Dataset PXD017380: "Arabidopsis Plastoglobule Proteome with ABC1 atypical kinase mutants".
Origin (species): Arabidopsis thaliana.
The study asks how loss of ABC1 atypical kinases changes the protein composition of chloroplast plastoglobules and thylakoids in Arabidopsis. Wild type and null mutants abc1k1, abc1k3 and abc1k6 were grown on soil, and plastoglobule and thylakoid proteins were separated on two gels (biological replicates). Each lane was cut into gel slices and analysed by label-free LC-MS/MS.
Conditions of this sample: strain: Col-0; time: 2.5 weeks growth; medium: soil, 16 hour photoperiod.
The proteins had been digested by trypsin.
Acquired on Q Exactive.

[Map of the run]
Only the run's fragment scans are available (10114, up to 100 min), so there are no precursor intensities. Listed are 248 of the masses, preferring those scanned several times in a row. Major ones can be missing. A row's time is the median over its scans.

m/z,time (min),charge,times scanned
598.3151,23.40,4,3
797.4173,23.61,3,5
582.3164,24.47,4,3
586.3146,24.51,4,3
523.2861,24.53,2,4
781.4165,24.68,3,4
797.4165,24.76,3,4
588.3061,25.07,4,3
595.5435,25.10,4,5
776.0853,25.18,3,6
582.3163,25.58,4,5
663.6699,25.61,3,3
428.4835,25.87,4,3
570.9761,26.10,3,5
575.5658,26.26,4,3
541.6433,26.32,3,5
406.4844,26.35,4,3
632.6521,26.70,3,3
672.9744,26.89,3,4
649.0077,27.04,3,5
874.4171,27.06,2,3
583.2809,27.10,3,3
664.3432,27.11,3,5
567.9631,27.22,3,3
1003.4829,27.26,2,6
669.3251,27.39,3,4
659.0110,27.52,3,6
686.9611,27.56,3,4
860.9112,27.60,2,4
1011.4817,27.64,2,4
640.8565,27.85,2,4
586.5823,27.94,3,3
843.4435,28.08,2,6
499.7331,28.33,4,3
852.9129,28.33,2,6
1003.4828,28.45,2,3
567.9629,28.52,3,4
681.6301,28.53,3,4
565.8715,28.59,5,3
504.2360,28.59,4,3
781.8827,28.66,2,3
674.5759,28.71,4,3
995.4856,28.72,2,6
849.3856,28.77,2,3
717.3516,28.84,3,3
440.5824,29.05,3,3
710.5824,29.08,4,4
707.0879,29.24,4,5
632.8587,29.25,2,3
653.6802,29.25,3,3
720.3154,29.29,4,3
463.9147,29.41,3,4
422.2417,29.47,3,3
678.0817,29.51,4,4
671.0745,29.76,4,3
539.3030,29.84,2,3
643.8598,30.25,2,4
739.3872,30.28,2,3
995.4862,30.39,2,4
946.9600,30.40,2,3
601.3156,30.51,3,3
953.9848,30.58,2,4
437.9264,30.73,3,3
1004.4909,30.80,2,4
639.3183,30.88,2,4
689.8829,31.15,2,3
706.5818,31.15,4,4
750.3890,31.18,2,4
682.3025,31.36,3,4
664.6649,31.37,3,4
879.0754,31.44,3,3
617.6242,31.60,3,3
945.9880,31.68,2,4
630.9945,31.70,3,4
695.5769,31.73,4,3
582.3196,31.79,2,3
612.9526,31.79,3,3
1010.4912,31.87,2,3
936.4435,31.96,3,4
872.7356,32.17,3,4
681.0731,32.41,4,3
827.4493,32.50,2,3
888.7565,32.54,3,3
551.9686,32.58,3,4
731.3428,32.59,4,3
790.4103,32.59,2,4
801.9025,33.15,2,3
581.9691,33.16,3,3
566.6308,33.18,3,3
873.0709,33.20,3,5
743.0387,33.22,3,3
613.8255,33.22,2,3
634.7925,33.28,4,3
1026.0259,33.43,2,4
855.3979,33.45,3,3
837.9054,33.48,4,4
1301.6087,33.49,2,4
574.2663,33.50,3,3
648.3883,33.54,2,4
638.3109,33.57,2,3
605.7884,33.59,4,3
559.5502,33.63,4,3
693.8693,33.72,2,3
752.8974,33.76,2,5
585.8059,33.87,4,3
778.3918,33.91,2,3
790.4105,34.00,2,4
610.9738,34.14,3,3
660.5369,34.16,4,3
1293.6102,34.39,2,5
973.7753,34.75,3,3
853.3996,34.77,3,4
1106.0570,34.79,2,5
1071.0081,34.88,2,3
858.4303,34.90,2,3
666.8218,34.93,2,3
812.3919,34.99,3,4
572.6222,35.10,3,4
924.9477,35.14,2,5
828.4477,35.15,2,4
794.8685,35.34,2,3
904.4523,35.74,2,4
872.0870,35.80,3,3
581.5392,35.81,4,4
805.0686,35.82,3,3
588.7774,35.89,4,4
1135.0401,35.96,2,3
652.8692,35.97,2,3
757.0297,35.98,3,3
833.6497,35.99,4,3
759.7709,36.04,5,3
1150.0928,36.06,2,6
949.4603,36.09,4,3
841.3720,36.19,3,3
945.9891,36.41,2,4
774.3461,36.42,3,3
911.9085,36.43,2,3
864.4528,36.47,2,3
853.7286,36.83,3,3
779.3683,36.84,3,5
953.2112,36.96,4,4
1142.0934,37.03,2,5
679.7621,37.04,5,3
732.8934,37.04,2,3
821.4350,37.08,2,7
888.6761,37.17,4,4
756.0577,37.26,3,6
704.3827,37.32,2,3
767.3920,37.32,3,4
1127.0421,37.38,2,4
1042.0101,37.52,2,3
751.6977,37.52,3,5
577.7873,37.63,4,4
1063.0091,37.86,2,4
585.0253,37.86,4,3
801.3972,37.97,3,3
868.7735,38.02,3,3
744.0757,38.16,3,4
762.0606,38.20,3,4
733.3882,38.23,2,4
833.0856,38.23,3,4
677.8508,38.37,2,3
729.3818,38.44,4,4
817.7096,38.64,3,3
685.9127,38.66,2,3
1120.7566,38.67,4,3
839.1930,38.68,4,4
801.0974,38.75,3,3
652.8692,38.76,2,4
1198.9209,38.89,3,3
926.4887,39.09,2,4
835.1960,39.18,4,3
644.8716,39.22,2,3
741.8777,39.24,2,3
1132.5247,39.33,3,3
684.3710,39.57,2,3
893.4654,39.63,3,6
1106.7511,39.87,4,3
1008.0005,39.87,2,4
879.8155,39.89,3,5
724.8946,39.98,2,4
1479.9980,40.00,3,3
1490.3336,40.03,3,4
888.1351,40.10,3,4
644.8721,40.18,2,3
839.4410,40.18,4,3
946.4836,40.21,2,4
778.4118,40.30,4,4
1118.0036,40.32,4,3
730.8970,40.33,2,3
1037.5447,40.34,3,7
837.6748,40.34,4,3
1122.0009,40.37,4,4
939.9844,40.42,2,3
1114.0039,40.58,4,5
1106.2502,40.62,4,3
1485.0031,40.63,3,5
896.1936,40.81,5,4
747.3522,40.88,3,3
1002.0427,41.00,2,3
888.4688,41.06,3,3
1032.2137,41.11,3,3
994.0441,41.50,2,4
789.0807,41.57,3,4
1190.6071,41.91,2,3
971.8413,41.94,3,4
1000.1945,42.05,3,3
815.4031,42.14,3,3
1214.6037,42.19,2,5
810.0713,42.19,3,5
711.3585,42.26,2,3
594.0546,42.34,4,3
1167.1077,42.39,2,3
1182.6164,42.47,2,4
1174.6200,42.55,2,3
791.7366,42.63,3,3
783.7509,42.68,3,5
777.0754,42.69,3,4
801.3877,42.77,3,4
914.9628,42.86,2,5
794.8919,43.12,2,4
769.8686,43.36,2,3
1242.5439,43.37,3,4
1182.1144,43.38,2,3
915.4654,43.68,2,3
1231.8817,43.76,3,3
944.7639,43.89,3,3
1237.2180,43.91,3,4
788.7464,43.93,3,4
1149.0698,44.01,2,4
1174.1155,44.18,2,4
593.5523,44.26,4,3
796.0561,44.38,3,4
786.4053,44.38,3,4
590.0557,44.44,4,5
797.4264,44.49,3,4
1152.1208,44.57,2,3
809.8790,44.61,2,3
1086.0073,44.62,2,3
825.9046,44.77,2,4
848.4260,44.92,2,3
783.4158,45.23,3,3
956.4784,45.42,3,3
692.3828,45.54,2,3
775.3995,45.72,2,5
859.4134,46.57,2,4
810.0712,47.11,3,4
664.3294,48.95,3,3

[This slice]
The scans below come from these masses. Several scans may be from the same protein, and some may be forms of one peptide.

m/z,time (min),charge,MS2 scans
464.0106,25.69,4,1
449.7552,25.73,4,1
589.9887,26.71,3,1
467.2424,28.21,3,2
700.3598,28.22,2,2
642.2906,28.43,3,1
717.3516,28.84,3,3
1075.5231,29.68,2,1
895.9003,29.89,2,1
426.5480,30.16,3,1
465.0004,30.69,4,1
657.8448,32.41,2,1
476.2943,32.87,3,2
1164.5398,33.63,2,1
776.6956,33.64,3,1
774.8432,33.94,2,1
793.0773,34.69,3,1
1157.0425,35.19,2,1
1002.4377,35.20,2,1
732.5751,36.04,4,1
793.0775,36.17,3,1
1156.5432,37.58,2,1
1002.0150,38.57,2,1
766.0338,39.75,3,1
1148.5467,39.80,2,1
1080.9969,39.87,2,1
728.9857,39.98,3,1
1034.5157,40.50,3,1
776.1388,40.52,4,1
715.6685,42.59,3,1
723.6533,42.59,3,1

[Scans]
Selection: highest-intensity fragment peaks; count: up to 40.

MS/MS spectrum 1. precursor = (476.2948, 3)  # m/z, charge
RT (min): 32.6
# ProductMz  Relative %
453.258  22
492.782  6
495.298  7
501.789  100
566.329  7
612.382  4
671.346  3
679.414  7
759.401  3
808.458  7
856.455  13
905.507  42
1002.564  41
Best match: LVIVPPELAYGKK, 0.99
Ion assignments: {"y8 2+": 453.26, "y9-H2O 2+": 492.78, "y4": 495.30, "y9 2+": 501.79, "y5": 566.33, "y6": 679.41, "y7": 808.46, "y8": 905.51, "y9": 1002.56}

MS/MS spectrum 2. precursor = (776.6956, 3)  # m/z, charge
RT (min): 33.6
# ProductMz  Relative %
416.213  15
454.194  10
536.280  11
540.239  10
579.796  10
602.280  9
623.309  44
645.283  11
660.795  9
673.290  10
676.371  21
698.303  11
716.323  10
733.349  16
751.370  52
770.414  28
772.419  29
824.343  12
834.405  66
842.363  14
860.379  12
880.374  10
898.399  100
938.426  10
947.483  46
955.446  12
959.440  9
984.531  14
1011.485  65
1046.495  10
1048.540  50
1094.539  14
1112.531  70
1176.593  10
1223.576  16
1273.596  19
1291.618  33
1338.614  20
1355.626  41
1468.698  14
Best match: SSQINDAGSIDQTLM[+15.9949]QSM[+15.9949]ELK, 0.99
Ion assignments: {"b4": 416.21, "y4": 536.28, "y5": 623.31, "b6": 645.28, "b7-H2O": 698.30, "b7": 716.32, "y6-H2O": 733.35, "y6": 751.37, "y7-CH4SO": 834.41, "b9-H2O": 842.36, "b9": 860.38, "y7-H2O": 880.37, "y7": 898.40, "y8-CH4SO": 947.48, "b10-H2O": 955.45, "y8": 1011.49, "y9-CH4SO": 1048.54, "y9-H2O": 1094.54, "y9": 1112.53, "y10-CH4SO": 1176.59, "y10-NH3": 1223.58, "y11-CH4SO": 1291.62, "y11-NH3": 1338.61, "y11": 1355.63, "y12": 1468.70}

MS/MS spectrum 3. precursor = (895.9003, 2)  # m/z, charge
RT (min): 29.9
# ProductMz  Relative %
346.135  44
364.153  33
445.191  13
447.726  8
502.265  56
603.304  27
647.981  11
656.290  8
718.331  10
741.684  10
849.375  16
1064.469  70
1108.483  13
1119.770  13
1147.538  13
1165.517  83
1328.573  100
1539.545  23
Best match: FESVYTGGTMDTPNSGK, 0.99
Ion assignments: {"b3-H2O": 346.14, "b3": 364.15, "y5": 502.27, "y6": 603.30, "y13-NH3 2+": 656.29, "y7": 718.33, "y8": 849.38, "y11": 1064.47, "y12": 1165.52, "y13": 1328.57}

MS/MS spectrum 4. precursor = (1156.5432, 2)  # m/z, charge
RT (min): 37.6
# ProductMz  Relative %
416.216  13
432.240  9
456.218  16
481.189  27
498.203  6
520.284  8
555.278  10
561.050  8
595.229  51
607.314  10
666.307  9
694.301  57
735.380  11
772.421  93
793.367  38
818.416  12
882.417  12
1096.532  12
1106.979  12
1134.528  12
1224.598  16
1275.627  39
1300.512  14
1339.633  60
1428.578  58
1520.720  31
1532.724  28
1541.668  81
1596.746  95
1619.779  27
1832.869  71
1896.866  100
Relative to scan 2, the neutral mass is about 15.99 Da lighter. Recurring here: scan 2's b4. Moved by the same mass: scan 2's y4 to 520.28, y5 to 607.31, y6 to 735.38, y7 to 882.42, y9 to 1096.53.
Best match: SSQINDAGSIDQTLM[+15.9949]QSMELK, 0.90
Ion assignments: {"b4": 416.22, "y4": 520.28, "y5": 607.31, "y6": 735.38, "y7-CH4SO": 818.42, "y7": 882.42, "y9": 1096.53, "y10": 1224.60, "y11-CH4SO": 1275.63, "y11": 1339.63, "y14": 1596.75, "y17-CH4SO": 1832.87, "y17": 1896.87}

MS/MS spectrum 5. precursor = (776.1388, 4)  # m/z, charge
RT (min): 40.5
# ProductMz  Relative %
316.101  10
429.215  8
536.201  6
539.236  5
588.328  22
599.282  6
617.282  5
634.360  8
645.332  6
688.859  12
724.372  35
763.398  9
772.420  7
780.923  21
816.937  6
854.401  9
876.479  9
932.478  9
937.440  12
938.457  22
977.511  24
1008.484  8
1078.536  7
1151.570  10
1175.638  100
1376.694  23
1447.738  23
Best match: VLYDSFEATSLDEALASNPTTLEFDKPK, 0.90
Ion assignments: {"y10 2+": 588.33, "y5": 634.36, "y11 2+": 645.33, "y12 2+": 688.86, "y13 2+": 724.37, "y6": 763.40, "y14 2+": 780.92, "b7": 854.40, "y7": 876.48, "y17 2+": 938.46, "y8": 977.51, "b9-H2O": 1008.48, "y10": 1175.64, "y12": 1376.69, "y13": 1447.74}

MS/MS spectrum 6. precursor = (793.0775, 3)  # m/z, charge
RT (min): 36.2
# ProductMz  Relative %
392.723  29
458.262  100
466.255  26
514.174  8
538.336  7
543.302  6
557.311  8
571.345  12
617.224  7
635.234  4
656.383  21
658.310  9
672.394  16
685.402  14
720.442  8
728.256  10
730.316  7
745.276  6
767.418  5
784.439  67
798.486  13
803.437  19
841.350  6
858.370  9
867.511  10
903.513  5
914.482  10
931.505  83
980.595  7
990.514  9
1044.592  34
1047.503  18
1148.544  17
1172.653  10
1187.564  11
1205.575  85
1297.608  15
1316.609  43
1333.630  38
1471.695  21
Best match: M[+15.9949]VKPALQFIQGTDEMTIPDVK, 0.75; MVKP[+15.9949]ALQFIQGTDEMTIPDVK, 0.20
Ion assignments for the leading candidate: {"b7 2+": 392.72, "y4": 458.26, "b8 2+": 466.26, "b5": 543.30, "int(PALQF)": 557.31, "y5": 571.35, "b6": 656.38, "y12-H2O 2+": 658.31, "y6": 672.39, "b7-CH4SO": 720.44, "b7-NH3": 767.42, "b7": 784.44, "y7": 803.44, "b8-CH4SO": 867.51, "a8": 903.51, "b8-NH3": 914.48, "b8": 931.51, "b9-CH4SO": 980.60, "b9": 1044.59, "y9": 1047.50, "y10": 1148.54, "b10": 1172.65, "y11-H2O": 1187.56, "y11": 1205.58, "y12-NH3": 1316.61, "y12": 1333.63}

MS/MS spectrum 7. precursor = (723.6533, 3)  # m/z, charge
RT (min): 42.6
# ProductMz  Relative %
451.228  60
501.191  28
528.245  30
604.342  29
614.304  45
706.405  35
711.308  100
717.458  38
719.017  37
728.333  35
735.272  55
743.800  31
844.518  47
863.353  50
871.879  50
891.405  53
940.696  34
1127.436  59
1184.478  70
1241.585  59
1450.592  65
Best match: NLQAWAGLMGPDYNYFER, carrying an aluminium ion in place of three protons (+23.958 Da) at an undetermined site, 0.40
Ion assignments: {"y3": 451.23, "y4": 614.30, "y5-NH3": 711.31, "y5": 728.33, "y14-NH3 2+": 863.35, "y14 2+": 871.88, "y6": 891.41, "y8": 1127.44, "y9": 1184.48}

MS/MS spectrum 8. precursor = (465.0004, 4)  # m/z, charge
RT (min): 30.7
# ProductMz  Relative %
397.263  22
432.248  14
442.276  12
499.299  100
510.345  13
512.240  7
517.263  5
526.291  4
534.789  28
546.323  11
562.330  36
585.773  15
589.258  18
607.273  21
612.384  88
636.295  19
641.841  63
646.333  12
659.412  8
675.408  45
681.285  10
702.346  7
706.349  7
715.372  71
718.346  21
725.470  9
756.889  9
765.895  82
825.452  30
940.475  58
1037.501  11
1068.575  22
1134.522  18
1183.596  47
Best match: INVTFVDKDGEEIHIK, 0.99
Ion assignments: {"y3": 397.26, "y4": 510.35, "y9 2+": 534.79, "y11 2+": 641.84, "y12 2+": 715.37, "y13-H2O 2+": 756.89, "y13 2+": 765.90, "y7": 825.45, "y8": 940.48, "y9": 1068.58, "y10": 1183.60}

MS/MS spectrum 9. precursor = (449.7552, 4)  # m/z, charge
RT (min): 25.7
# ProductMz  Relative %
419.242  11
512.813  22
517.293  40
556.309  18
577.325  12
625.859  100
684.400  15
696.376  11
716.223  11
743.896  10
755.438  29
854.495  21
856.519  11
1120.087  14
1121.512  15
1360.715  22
Best match: FVNGKPEGIVAKHIMR, 0.99
Ion assignments: {"y3": 419.24, "y9 2+": 512.81, "y14 3+": 517.29, "y4": 556.31, "y10 2+": 577.33, "y11 2+": 625.86, "y5": 684.40, "y6": 755.44, "y7": 854.50, "b13-NH3": 1360.72}

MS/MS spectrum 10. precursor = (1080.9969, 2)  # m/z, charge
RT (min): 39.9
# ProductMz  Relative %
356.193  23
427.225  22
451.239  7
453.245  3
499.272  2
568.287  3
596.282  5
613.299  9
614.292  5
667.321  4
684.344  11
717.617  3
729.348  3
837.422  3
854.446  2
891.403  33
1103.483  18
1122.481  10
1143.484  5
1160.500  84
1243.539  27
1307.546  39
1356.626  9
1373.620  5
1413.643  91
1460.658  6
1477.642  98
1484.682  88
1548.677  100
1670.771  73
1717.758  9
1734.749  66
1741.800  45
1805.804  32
Best match: NLQAWAGLM[+15.9949]GPDYNYFER, 0.99
Ion assignments: {"b3": 356.19, "b4": 427.23, "y3": 451.24, "b5-NH3": 596.28, "b5": 613.30, "y4": 614.29, "b6-NH3": 667.32, "b6": 684.34, "b8-NH3": 837.42, "b8": 854.45, "y6": 891.40, "y8": 1103.48, "y9-NH3": 1143.48, "y9": 1160.50, "y10-CH4SO": 1243.54, "y10": 1307.55, "y11-CH4SO": 1356.63, "y12-CH4SO": 1413.64, "y12": 1477.64, "y13-CH4SO": 1484.68, "y13": 1548.68, "y14-NH3": 1717.76, "y14": 1734.75, "y15-CH4SO": 1741.80, "y15": 1805.80}

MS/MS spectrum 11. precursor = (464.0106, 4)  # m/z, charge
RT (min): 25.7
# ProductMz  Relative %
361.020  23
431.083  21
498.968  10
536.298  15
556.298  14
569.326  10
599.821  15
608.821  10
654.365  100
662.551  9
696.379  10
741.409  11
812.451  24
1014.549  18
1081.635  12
Best match: FVNGKPEGIVAK[+57.0215]HIMR, 0.35
Ion assignments: {"y14 3+": 536.30, "y4": 556.30, "y15 3+": 569.33, "y11 2+": 654.37, "y5": 741.41, "y6": 812.45, "y9": 1081.64}

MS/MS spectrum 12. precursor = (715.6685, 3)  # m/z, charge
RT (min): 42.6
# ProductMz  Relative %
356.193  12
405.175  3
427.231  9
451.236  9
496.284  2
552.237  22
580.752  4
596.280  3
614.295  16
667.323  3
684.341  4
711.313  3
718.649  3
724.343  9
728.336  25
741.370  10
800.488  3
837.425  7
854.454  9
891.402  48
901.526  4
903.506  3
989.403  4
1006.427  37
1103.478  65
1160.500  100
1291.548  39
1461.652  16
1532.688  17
Against scan 10, this peptide measures about 16.00 Da lighter. The peaks in common include scan 10's b4, b6, b8, y3, y4, y6, y8 and y9. Shifted by that mass: that scan's y10 to 1291.55, y12 to 1461.65, y13 to 1532.69.
Best match: NLQAWAGLMGPDYNYFER, 0.99
Ion assignments: {"b3": 356.19, "b4": 427.23, "y3": 451.24, "y8 2+": 552.24, "y9 2+": 580.75, "b5-NH3": 596.28, "y4": 614.30, "b6-NH3": 667.32, "b6": 684.34, "y5-NH3": 711.31, "b7-NH3": 724.34, "y5": 728.34, "b7": 741.37, "b8-NH3": 837.43, "b8": 854.45, "y6": 891.40, "y7-NH3": 989.40, "y7": 1006.43, "y8": 1103.48, "y9": 1160.50, "y10": 1291.55, "y12": 1461.65, "y13": 1532.69}

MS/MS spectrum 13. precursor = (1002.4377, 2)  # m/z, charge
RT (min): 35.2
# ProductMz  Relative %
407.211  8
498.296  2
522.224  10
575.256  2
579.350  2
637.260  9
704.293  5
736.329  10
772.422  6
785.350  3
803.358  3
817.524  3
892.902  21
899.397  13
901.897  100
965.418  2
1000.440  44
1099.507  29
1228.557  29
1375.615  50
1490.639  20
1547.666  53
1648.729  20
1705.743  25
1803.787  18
Best match: SNPGTGDFEVTYVDDTMR, 0.99
Ion assignments: {"y3": 407.21, "y4": 522.22, "y5": 637.26, "y6": 736.33, "y16-H2O 2+": 892.90, "y7": 899.40, "y16 2+": 901.90, "y8": 1000.44, "y9": 1099.51, "y10": 1228.56, "y11": 1375.62, "y12": 1490.64, "y13": 1547.67, "y14": 1648.73, "y15": 1705.74}

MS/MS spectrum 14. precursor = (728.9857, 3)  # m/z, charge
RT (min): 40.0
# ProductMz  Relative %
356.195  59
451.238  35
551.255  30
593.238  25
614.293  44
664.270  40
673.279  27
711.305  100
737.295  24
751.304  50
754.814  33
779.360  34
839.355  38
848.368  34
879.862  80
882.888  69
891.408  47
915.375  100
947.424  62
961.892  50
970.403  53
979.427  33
Best match: NLQAWAGLM[+15.9949]GPDYNYFER, carrying an aluminium ion in place of three protons (+23.958 Da) at an undetermined site, 0.35
Ion assignments: {"b3": 356.20, "y3": 451.24, "y4": 614.29, "y5-NH3": 711.31, "y12 2+": 751.30, "y14 2+": 879.86, "y6": 891.41, "y15 2+": 915.38, "y16-H2O 2+": 970.40, "y16 2+": 979.43}

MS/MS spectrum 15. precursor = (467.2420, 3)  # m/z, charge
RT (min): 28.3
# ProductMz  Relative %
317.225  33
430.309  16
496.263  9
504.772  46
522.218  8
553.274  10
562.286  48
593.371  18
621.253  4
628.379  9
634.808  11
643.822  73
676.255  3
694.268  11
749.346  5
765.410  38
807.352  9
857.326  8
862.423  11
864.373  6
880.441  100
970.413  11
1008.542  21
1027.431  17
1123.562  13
Best match: IYDKDGDYIGIK, 0.99
Ion assignments: {"y3": 317.23, "y4": 430.31, "y9-NH3 2+": 496.26, "y9 2+": 504.77, "int(YDKD)": 522.22, "y10-H2O 2+": 553.27, "y10 2+": 562.29, "y5": 593.37, "y11-H2O 2+": 634.81, "y11 2+": 643.82, "y7": 765.41, "b7": 807.35, "y8-H2O": 862.42, "y8": 880.44, "b8": 970.41, "y9": 1008.54, "y10": 1123.56}

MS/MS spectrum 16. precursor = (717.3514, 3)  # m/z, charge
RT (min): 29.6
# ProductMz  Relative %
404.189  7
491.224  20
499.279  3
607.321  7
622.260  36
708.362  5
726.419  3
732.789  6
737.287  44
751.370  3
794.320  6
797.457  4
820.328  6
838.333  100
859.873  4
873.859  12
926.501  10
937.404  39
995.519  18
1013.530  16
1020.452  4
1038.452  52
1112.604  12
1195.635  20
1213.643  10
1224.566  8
Best match: IKEQLNAESVTVTDMSGDGR, 0.99
Ion assignments: {"y4": 404.19, "y5": 491.22, "b4": 499.28, "b11 2+": 607.32, "y6": 622.26, "b6": 726.42, "y7": 737.29, "b7": 797.46, "y8-H2O": 820.33, "y8": 838.33, "b8": 926.50, "y9": 937.40, "b9-H2O": 995.52, "b9": 1013.53, "y10-H2O": 1020.45, "y10": 1038.45, "b10": 1112.60, "b11-H2O": 1195.64, "b11": 1213.64, "y12": 1224.57}

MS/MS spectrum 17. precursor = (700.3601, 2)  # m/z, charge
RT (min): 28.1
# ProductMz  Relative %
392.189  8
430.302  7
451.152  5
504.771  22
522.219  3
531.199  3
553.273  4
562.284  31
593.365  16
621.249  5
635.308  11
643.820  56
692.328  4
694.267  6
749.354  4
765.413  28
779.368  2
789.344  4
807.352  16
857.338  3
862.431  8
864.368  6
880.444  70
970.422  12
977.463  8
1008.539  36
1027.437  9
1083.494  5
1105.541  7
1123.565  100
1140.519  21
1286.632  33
Same neutral mass as scan 15, in a different charge state and at about the same time. Recurring here: scan 15's y5, y7, y8, y9, y9 2+, y10, y10 2+ and y11 2+.
Best match: IYDKDGDYIGIK, 0.99
Ion assignments: {"b3": 392.19, "y4": 430.30, "y9 2+": 504.77, "int(YDKD)": 522.22, "y10-H2O 2+": 553.27, "y10 2+": 562.28, "y5": 593.37, "b5": 635.31, "y11 2+": 643.82, "b6": 692.33, "y7": 765.41, "b7-H2O": 789.34, "b7": 807.35, "y8-H2O": 862.43, "y8": 880.44, "b8": 970.42, "y9": 1008.54, "b9": 1083.49, "y10-H2O": 1105.54, "y10": 1123.57, "b10": 1140.52, "y11": 1286.63}

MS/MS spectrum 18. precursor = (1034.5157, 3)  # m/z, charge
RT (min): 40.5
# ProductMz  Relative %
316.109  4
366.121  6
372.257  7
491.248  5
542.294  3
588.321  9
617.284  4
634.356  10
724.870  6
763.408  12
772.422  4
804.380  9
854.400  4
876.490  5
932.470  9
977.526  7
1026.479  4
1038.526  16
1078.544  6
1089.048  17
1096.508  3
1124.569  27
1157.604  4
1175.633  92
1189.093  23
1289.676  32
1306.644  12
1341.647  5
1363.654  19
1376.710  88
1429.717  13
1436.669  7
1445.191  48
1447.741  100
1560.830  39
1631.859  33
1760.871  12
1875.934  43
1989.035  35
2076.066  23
The same neutral mass as scan 5, at another charge and at about the same time. Shared peaks include that scan's y5, y6, y7, y8, y10, y10 2+, y12 and y13.
Best match: VLYDSFEATSLDEALASNPTTLEFDKPK, 0.99
Ion assignments: {"y3": 372.26, "b4": 491.25, "y10 2+": 588.32, "y5": 634.36, "y6": 763.41, "b7": 854.40, "y7": 876.49, "y8": 977.53, "b9": 1026.48, "y19 2+": 1038.53, "y20 2+": 1089.05, "y21 2+": 1124.57, "y10-H2O": 1157.60, "y10": 1175.63, "y22 2+": 1189.09, "y11": 1289.68, "y25 2+": 1363.65, "y12": 1376.71, "y13-H2O": 1429.72, "y26-NH3 2+": 1436.67, "y26 2+": 1445.19, "y13": 1447.74, "y14": 1560.83, "y15": 1631.86, "y17": 1875.93, "y18": 1989.04, "y19": 2076.07}

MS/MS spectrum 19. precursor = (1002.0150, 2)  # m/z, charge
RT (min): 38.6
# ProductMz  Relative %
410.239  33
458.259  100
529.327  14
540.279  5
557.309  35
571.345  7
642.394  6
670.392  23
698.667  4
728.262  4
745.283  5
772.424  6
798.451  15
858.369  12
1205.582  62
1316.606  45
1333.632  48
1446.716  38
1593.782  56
Best match: PALQFIQGTDEMTIPDVK, 0.90
Ion assignments: {"b4": 410.24, "y4": 458.26, "b5-NH3": 540.28, "b5": 557.31, "y5": 571.35, "a6": 642.39, "b6": 670.39, "b7": 798.45, "y11": 1205.58, "y12-NH3": 1316.61, "y12": 1333.63, "y13": 1446.72, "y14": 1593.78}

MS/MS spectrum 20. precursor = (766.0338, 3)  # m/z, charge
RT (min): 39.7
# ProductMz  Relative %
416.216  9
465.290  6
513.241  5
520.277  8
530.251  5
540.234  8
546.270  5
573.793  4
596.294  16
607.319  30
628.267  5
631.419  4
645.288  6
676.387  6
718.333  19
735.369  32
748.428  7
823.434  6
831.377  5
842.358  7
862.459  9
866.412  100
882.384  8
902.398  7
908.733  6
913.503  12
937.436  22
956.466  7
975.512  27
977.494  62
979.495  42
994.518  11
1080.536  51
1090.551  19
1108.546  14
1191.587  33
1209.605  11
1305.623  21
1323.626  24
Compared with scan 4, the neutral mass is about 15.99 Da lighter. The peaks in common include scan 4's b4, y4, y5 and y6. Shifted by that mass: that scan's y7 to 866.41, y9 to 1080.54, y11 to 1323.63.
Best match: SSQINDAGSIDQTLMQSMELK, 0.99
Ion assignments: {"b4": 416.22, "y4": 520.28, "b5": 530.25, "y10-NH3 2+": 596.29, "y5": 607.32, "b6-NH3": 628.27, "b6": 645.29, "y6-NH3": 718.33, "y6": 735.37, "b9-H2O": 842.36, "y7": 866.41, "y8": 979.50, "y9": 1080.54, "y10-NH3": 1191.59, "y11-H2O": 1305.62, "y11": 1323.63}

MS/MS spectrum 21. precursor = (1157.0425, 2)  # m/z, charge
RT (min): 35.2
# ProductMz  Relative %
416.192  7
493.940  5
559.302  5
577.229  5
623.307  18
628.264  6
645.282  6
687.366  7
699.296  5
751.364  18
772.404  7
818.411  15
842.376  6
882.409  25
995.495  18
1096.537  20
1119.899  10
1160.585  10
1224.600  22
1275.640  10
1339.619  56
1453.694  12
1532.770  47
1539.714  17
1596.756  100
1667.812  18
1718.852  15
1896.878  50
Best match: SSQINDAGSIDQTLMQSM[+15.9949]ELK at M+1, 0.99
Ion assignments: {"y5": 623.31, "b6-NH3": 628.26, "b6": 645.28, "y6-CH4SO": 687.37, "b7-NH3": 699.30, "y6": 751.36, "y7-CH4SO": 818.41, "b9-H2O": 842.38, "y7": 882.41, "y8": 995.50, "y9": 1096.54, "y10": 1224.60, "y11": 1339.62, "y14-CH4SO": 1532.77, "y13": 1539.71, "y14": 1596.76, "y15": 1667.81, "y17": 1896.88}

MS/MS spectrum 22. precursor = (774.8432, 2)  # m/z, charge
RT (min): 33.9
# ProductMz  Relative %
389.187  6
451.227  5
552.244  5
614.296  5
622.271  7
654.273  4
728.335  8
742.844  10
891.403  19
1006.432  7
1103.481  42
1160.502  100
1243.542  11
Relative to scan 10, this peptide measures about 612.31 Da lighter. The peaks in common include scan 10's y3, y4, y6, y8 and y9.
Best match: AGLM[+15.9949]GPDYNYFER, 0.99
Ion assignments: {"b4": 389.19, "y3": 451.23, "y8 2+": 552.24, "y4": 614.30, "y10-CH4SO 2+": 622.27, "y10 2+": 654.27, "y5": 728.34, "prec-CH4SO 2+": 742.84, "y6": 891.40, "y7": 1006.43, "y8": 1103.48, "y9": 1160.50, "y10-CH4SO": 1243.54}

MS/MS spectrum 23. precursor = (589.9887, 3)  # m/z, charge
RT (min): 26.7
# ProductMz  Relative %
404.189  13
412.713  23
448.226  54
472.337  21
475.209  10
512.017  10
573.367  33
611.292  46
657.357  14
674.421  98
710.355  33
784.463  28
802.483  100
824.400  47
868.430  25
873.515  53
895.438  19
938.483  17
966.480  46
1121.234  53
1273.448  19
Best match: GGRPENVNAAQTTLLAR, 0.90
Ion assignments: {"b8-NH3 2+": 404.19, "b9 2+": 448.23, "y5": 573.37, "b6": 611.29, "y6": 674.42, "b7": 710.36, "y7-H2O": 784.46, "y7": 802.48, "b8": 824.40, "y8": 873.52, "b9": 895.44, "a10": 938.48, "b10": 966.48}

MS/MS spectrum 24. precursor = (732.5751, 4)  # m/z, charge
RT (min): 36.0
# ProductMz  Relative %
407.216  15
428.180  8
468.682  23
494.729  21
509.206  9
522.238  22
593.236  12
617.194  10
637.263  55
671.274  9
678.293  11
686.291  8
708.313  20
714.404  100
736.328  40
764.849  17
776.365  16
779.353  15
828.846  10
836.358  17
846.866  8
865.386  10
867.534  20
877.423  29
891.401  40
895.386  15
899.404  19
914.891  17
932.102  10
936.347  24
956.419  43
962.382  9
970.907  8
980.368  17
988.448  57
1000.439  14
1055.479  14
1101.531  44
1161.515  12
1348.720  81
Best match: LPDSFRPSSNPGTGDFEVTYVDDTMR, carrying an aluminium ion in place of three protons (+23.958 Da) at an undetermined site, 0.40
Ion assignments: {"b7 2+": 407.22, "int(PGTGD)": 428.18, "y4": 522.24, "y5": 637.26, "y6": 736.33, "b15 2+": 764.85, "y7": 899.40, "b17 2+": 914.89, "y17-NH3 2+": 962.38, "y17 2+": 970.91, "y8": 1000.44, "b10": 1101.53}

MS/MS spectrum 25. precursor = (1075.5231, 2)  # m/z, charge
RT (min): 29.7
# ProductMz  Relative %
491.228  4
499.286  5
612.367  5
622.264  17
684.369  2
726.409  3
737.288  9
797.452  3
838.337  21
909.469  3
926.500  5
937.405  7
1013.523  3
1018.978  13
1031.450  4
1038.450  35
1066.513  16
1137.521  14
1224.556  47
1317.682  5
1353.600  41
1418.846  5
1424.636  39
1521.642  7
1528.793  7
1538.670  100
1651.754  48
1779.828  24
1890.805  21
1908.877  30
Same neutral mass as scan 16, at another charge and at about the same time. Recurring here: that scan's b9, y5, y6, y7, y8, y9, y10 and y12.
Best match: IKEQLNAESVTVTDMSGDGR, 0.99
Ion assignments: {"y5": 491.23, "b4": 499.29, "b5": 612.37, "y6": 622.26, "b6": 726.41, "y7": 737.29, "b7": 797.45, "y8": 838.34, "b8-NH3": 909.47, "b8": 926.50, "y9": 937.41, "b9": 1013.52, "y19 2+": 1018.98, "y10": 1038.45, "prec-H2O 2+": 1066.51, "y11": 1137.52, "y12": 1224.56, "y13": 1353.60, "y14": 1424.64, "y15-NH3": 1521.64, "b14": 1528.79, "y15": 1538.67, "y16": 1651.75, "y17": 1779.83, "y18": 1908.88}

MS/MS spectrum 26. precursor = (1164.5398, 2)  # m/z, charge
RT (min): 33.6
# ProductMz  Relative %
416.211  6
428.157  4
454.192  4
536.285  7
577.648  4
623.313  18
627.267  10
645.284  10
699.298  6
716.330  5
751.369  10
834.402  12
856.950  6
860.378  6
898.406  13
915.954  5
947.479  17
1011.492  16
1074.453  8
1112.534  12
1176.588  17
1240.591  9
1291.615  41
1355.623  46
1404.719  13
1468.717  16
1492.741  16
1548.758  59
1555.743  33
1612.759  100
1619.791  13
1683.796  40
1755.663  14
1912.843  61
Same neutral mass as scan 2, at another charge and at about the same time. Shared peaks include scan 2's y4, y5, y6, y7, y8, y9, y11 and y12.
Best match: SSQINDAGSIDQTLM[+15.9949]QSM[+15.9949]ELK, 0.99
Ion assignments: {"b4": 416.21, "y4": 536.29, "y5": 623.31, "b6-H2O": 627.27, "b6": 645.28, "b7-NH3": 699.30, "b7": 716.33, "y6": 751.37, "y7-CH4SO": 834.40, "b9": 860.38, "y7": 898.41, "y8": 1011.49, "y9": 1112.53, "y10": 1240.59, "y11": 1355.62, "y12-CH4SO": 1404.72, "y12": 1468.72, "y14-CH4SO": 1548.76, "y13": 1555.74, "y14": 1612.76, "y15": 1683.80, "y17": 1912.84}

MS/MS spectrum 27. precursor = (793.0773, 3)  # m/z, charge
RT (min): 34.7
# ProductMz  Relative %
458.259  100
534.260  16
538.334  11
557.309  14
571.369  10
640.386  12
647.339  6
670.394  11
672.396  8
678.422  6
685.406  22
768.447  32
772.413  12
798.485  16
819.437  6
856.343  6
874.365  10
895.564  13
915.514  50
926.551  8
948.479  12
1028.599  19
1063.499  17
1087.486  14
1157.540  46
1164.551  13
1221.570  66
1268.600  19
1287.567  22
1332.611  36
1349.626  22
Best match: MVKPALQFIQGTDEM[+15.9949]TIPDVK, 0.99
Ion assignments: {"y4": 458.26, "int(PALQF)": 557.31, "b6": 640.39, "int(PALQFI)": 670.39, "y6": 672.40, "b7": 768.45, "y7": 819.44, "b8": 915.51, "y8": 948.48, "b9": 1028.60, "y9": 1063.50, "y10": 1164.55, "y11": 1221.57, "y12-NH3": 1332.61, "y12": 1349.63}

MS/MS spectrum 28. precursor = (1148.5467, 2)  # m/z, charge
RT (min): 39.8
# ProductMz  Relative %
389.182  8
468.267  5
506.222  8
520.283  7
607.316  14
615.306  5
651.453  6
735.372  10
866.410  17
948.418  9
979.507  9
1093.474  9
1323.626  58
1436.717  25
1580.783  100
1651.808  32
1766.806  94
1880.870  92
Same neutral mass as scan 20, in a different charge state and at about the same time. Recurring here: that scan's y4, y5, y6, y7, y8 and y11.
Best match: SSQINDAGSIDQTLMQSMELK, 0.99
Ion assignments: {"y4": 520.28, "y5": 607.32, "y6": 735.37, "y7": 866.41, "y8": 979.51, "y11": 1323.63, "y12": 1436.72, "y14": 1580.78, "y15": 1651.81, "y16": 1766.81, "y17": 1880.87}

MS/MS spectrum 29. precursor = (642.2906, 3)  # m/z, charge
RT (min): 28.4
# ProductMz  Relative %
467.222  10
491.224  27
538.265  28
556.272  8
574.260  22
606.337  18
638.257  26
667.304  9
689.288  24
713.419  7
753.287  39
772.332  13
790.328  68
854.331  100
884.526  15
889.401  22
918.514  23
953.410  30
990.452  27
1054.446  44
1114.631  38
Best match: EQLNAESVTVTDM[+15.9949]SGDGR, 0.90
Ion assignments: {"b4-H2O": 467.22, "y5": 491.22, "b5-H2O": 538.27, "b5": 556.27, "y6-CH4SO": 574.26, "y6": 638.26, "b6-H2O": 667.30, "y7-CH4SO": 689.29, "y7": 753.29, "y8-CH4SO": 790.33, "y8": 854.33, "y17-H2O 2+": 889.40, "y9": 953.41, "y10-CH4SO": 990.45, "y10": 1054.45}

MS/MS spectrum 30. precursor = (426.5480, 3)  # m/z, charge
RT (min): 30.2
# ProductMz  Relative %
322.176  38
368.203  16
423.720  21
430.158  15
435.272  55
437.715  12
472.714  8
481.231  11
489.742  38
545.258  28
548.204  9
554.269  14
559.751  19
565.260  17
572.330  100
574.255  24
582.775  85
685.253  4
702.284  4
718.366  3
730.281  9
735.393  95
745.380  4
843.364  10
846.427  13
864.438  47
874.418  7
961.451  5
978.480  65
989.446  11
Best match: LGENEYHLFR, 0.99
Ion assignments: {"y5 2+": 368.20, "y6-H2O 2+": 423.72, "int(GENE)": 430.16, "y3": 435.27, "y7-NH3 2+": 481.23, "y7 2+": 489.74, "y8-H2O 2+": 545.26, "y8 2+": 554.27, "y4": 572.33, "y9-NH3 2+": 574.26, "y9 2+": 582.78, "y5-NH3": 718.37, "y5": 735.39, "b7": 843.36, "y6-H2O": 846.43, "y6": 864.44, "y7-NH3": 961.45, "y7": 978.48}

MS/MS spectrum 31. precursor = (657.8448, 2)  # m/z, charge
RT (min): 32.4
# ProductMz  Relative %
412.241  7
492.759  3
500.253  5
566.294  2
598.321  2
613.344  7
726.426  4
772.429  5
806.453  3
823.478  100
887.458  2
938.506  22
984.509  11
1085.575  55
Best match: TQFDPLLNNPR, 0.99
Ion assignments: {"y7 2+": 412.24, "y4": 500.25, "y10-H2O 2+": 598.32, "y5": 613.34, "y6": 726.43, "y7-NH3": 806.45, "y7": 823.48, "y8": 938.51, "y9": 1085.58}

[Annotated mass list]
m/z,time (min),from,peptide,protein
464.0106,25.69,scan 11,FVNGKPEGIVAK[+57.0215]HIMR (only a guess),"PSB28, if the peptide is right"
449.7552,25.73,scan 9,FVNGKPEGIVAKHIMR,PSB28
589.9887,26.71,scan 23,GGRPENVNAAQTTLLAR,FBA2
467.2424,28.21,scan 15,IYDKDGDYIGIK,PLAT1
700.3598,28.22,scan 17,IYDKDGDYIGIK,PLAT1
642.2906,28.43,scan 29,EQLNAESVTVTDM[+15.9949]SGDGR,BOLA4
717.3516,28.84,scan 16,IKEQLNAESVTVTDMSGDGR,BOLA4
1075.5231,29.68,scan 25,IKEQLNAESVTVTDMSGDGR,BOLA4
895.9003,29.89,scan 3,FESVYTGGTMDTPNSGK,hypothetical protein (A0A7G2FIE4)
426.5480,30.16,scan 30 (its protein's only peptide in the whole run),LGENEYHLFR,CPN10 (rests on one peptide)
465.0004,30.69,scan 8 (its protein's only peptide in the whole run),INVTFVDKDGEEIHIK,MFDX2 (rests on one peptide)
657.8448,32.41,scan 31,TQFDPLLNNPR,hypothetical protein (A0A7G2FIE4)
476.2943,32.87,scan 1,LVIVPPELAYGKK,FKBP16-4
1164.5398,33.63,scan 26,SSQINDAGSIDQTLM[+15.9949]QSM[+15.9949]ELK,BOLA4
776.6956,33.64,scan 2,SSQINDAGSIDQTLM[+15.9949]QSM[+15.9949]ELK,BOLA4
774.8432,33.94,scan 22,AGLM[+15.9949]GPDYNYFER,PLAT1
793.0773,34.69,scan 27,MVKPALQFIQGTDEM[+15.9949]TIPDVK,PSB28
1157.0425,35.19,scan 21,SSQINDAGSIDQTLMQSM[+15.9949]ELK at M+1,BOLA4
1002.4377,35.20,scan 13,SNPGTGDFEVTYVDDTMR,PAP6
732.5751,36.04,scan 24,"LPDSFRPSSNPGTGDFEVTYVDDTMR plus an aluminium ion in place of three protons (+23.958 Da), site not determined (only a guess)","PAP6, if the peptide is right"
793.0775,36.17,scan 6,M[+15.9949]VKPALQFIQGTDEMTIPDVK (site uncertain),PSB28
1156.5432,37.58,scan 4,SSQINDAGSIDQTLM[+15.9949]QSMELK,BOLA4
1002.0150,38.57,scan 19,PALQFIQGTDEMTIPDVK,PSB28
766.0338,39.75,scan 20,SSQINDAGSIDQTLMQSMELK,BOLA4
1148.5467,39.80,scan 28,SSQINDAGSIDQTLMQSMELK,BOLA4
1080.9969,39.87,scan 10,NLQAWAGLM[+15.9949]GPDYNYFER,PLAT1
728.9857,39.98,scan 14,"NLQAWAGLM[+15.9949]GPDYNYFER, carrying an aluminium ion in place of three protons (+23.958 Da) at an undetermined site (only a guess)","PLAT1, if the peptide is right"
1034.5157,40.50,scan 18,VLYDSFEATSLDEALASNPTTLEFDKPK,YCF54
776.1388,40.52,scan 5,VLYDSFEATSLDEALASNPTTLEFDKPK,YCF54
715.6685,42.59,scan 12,NLQAWAGLMGPDYNYFER,PLAT1
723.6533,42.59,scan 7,NLQAWAGLMGPDYNYFER with an aluminium ion in place of three protons (+23.958 Da); the site is not settled (only a guess),"PLAT1, if the peptide is right"

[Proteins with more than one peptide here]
- Scans 2, 4, 16, 20, 21, 25, 26, 28 and 29: 3 peptides of Protein BOLA4, chloroplastic/mitochondrial (BOLA4, Q9LF68). These scans cover residues 88-128 of its 177 residues.
- Scans 3 and 31: 2 peptides of hypothetical protein (AT9943_LOCUS20710, A0A7G2FIE4). These scans cover residues 594-604 and 621-637 of its 917 residues.
- Scans 6, 9, 19 and 27: 3 peptides of Photosystem II reaction center PSB28 protein, chloroplastic (PSB28, Q8W0Y8). These scans cover residues 69-89 and 141-156 of its 183 residues. Scan 11 may belong here too.
- Scans 10, 12, 15, 17 and 22: 3 peptides of PLAT domain-containing protein 1 (PLAT1, O65660). These scans cover residues 53-82 of its 181 residues. Scans 7 and 14 may belong here too.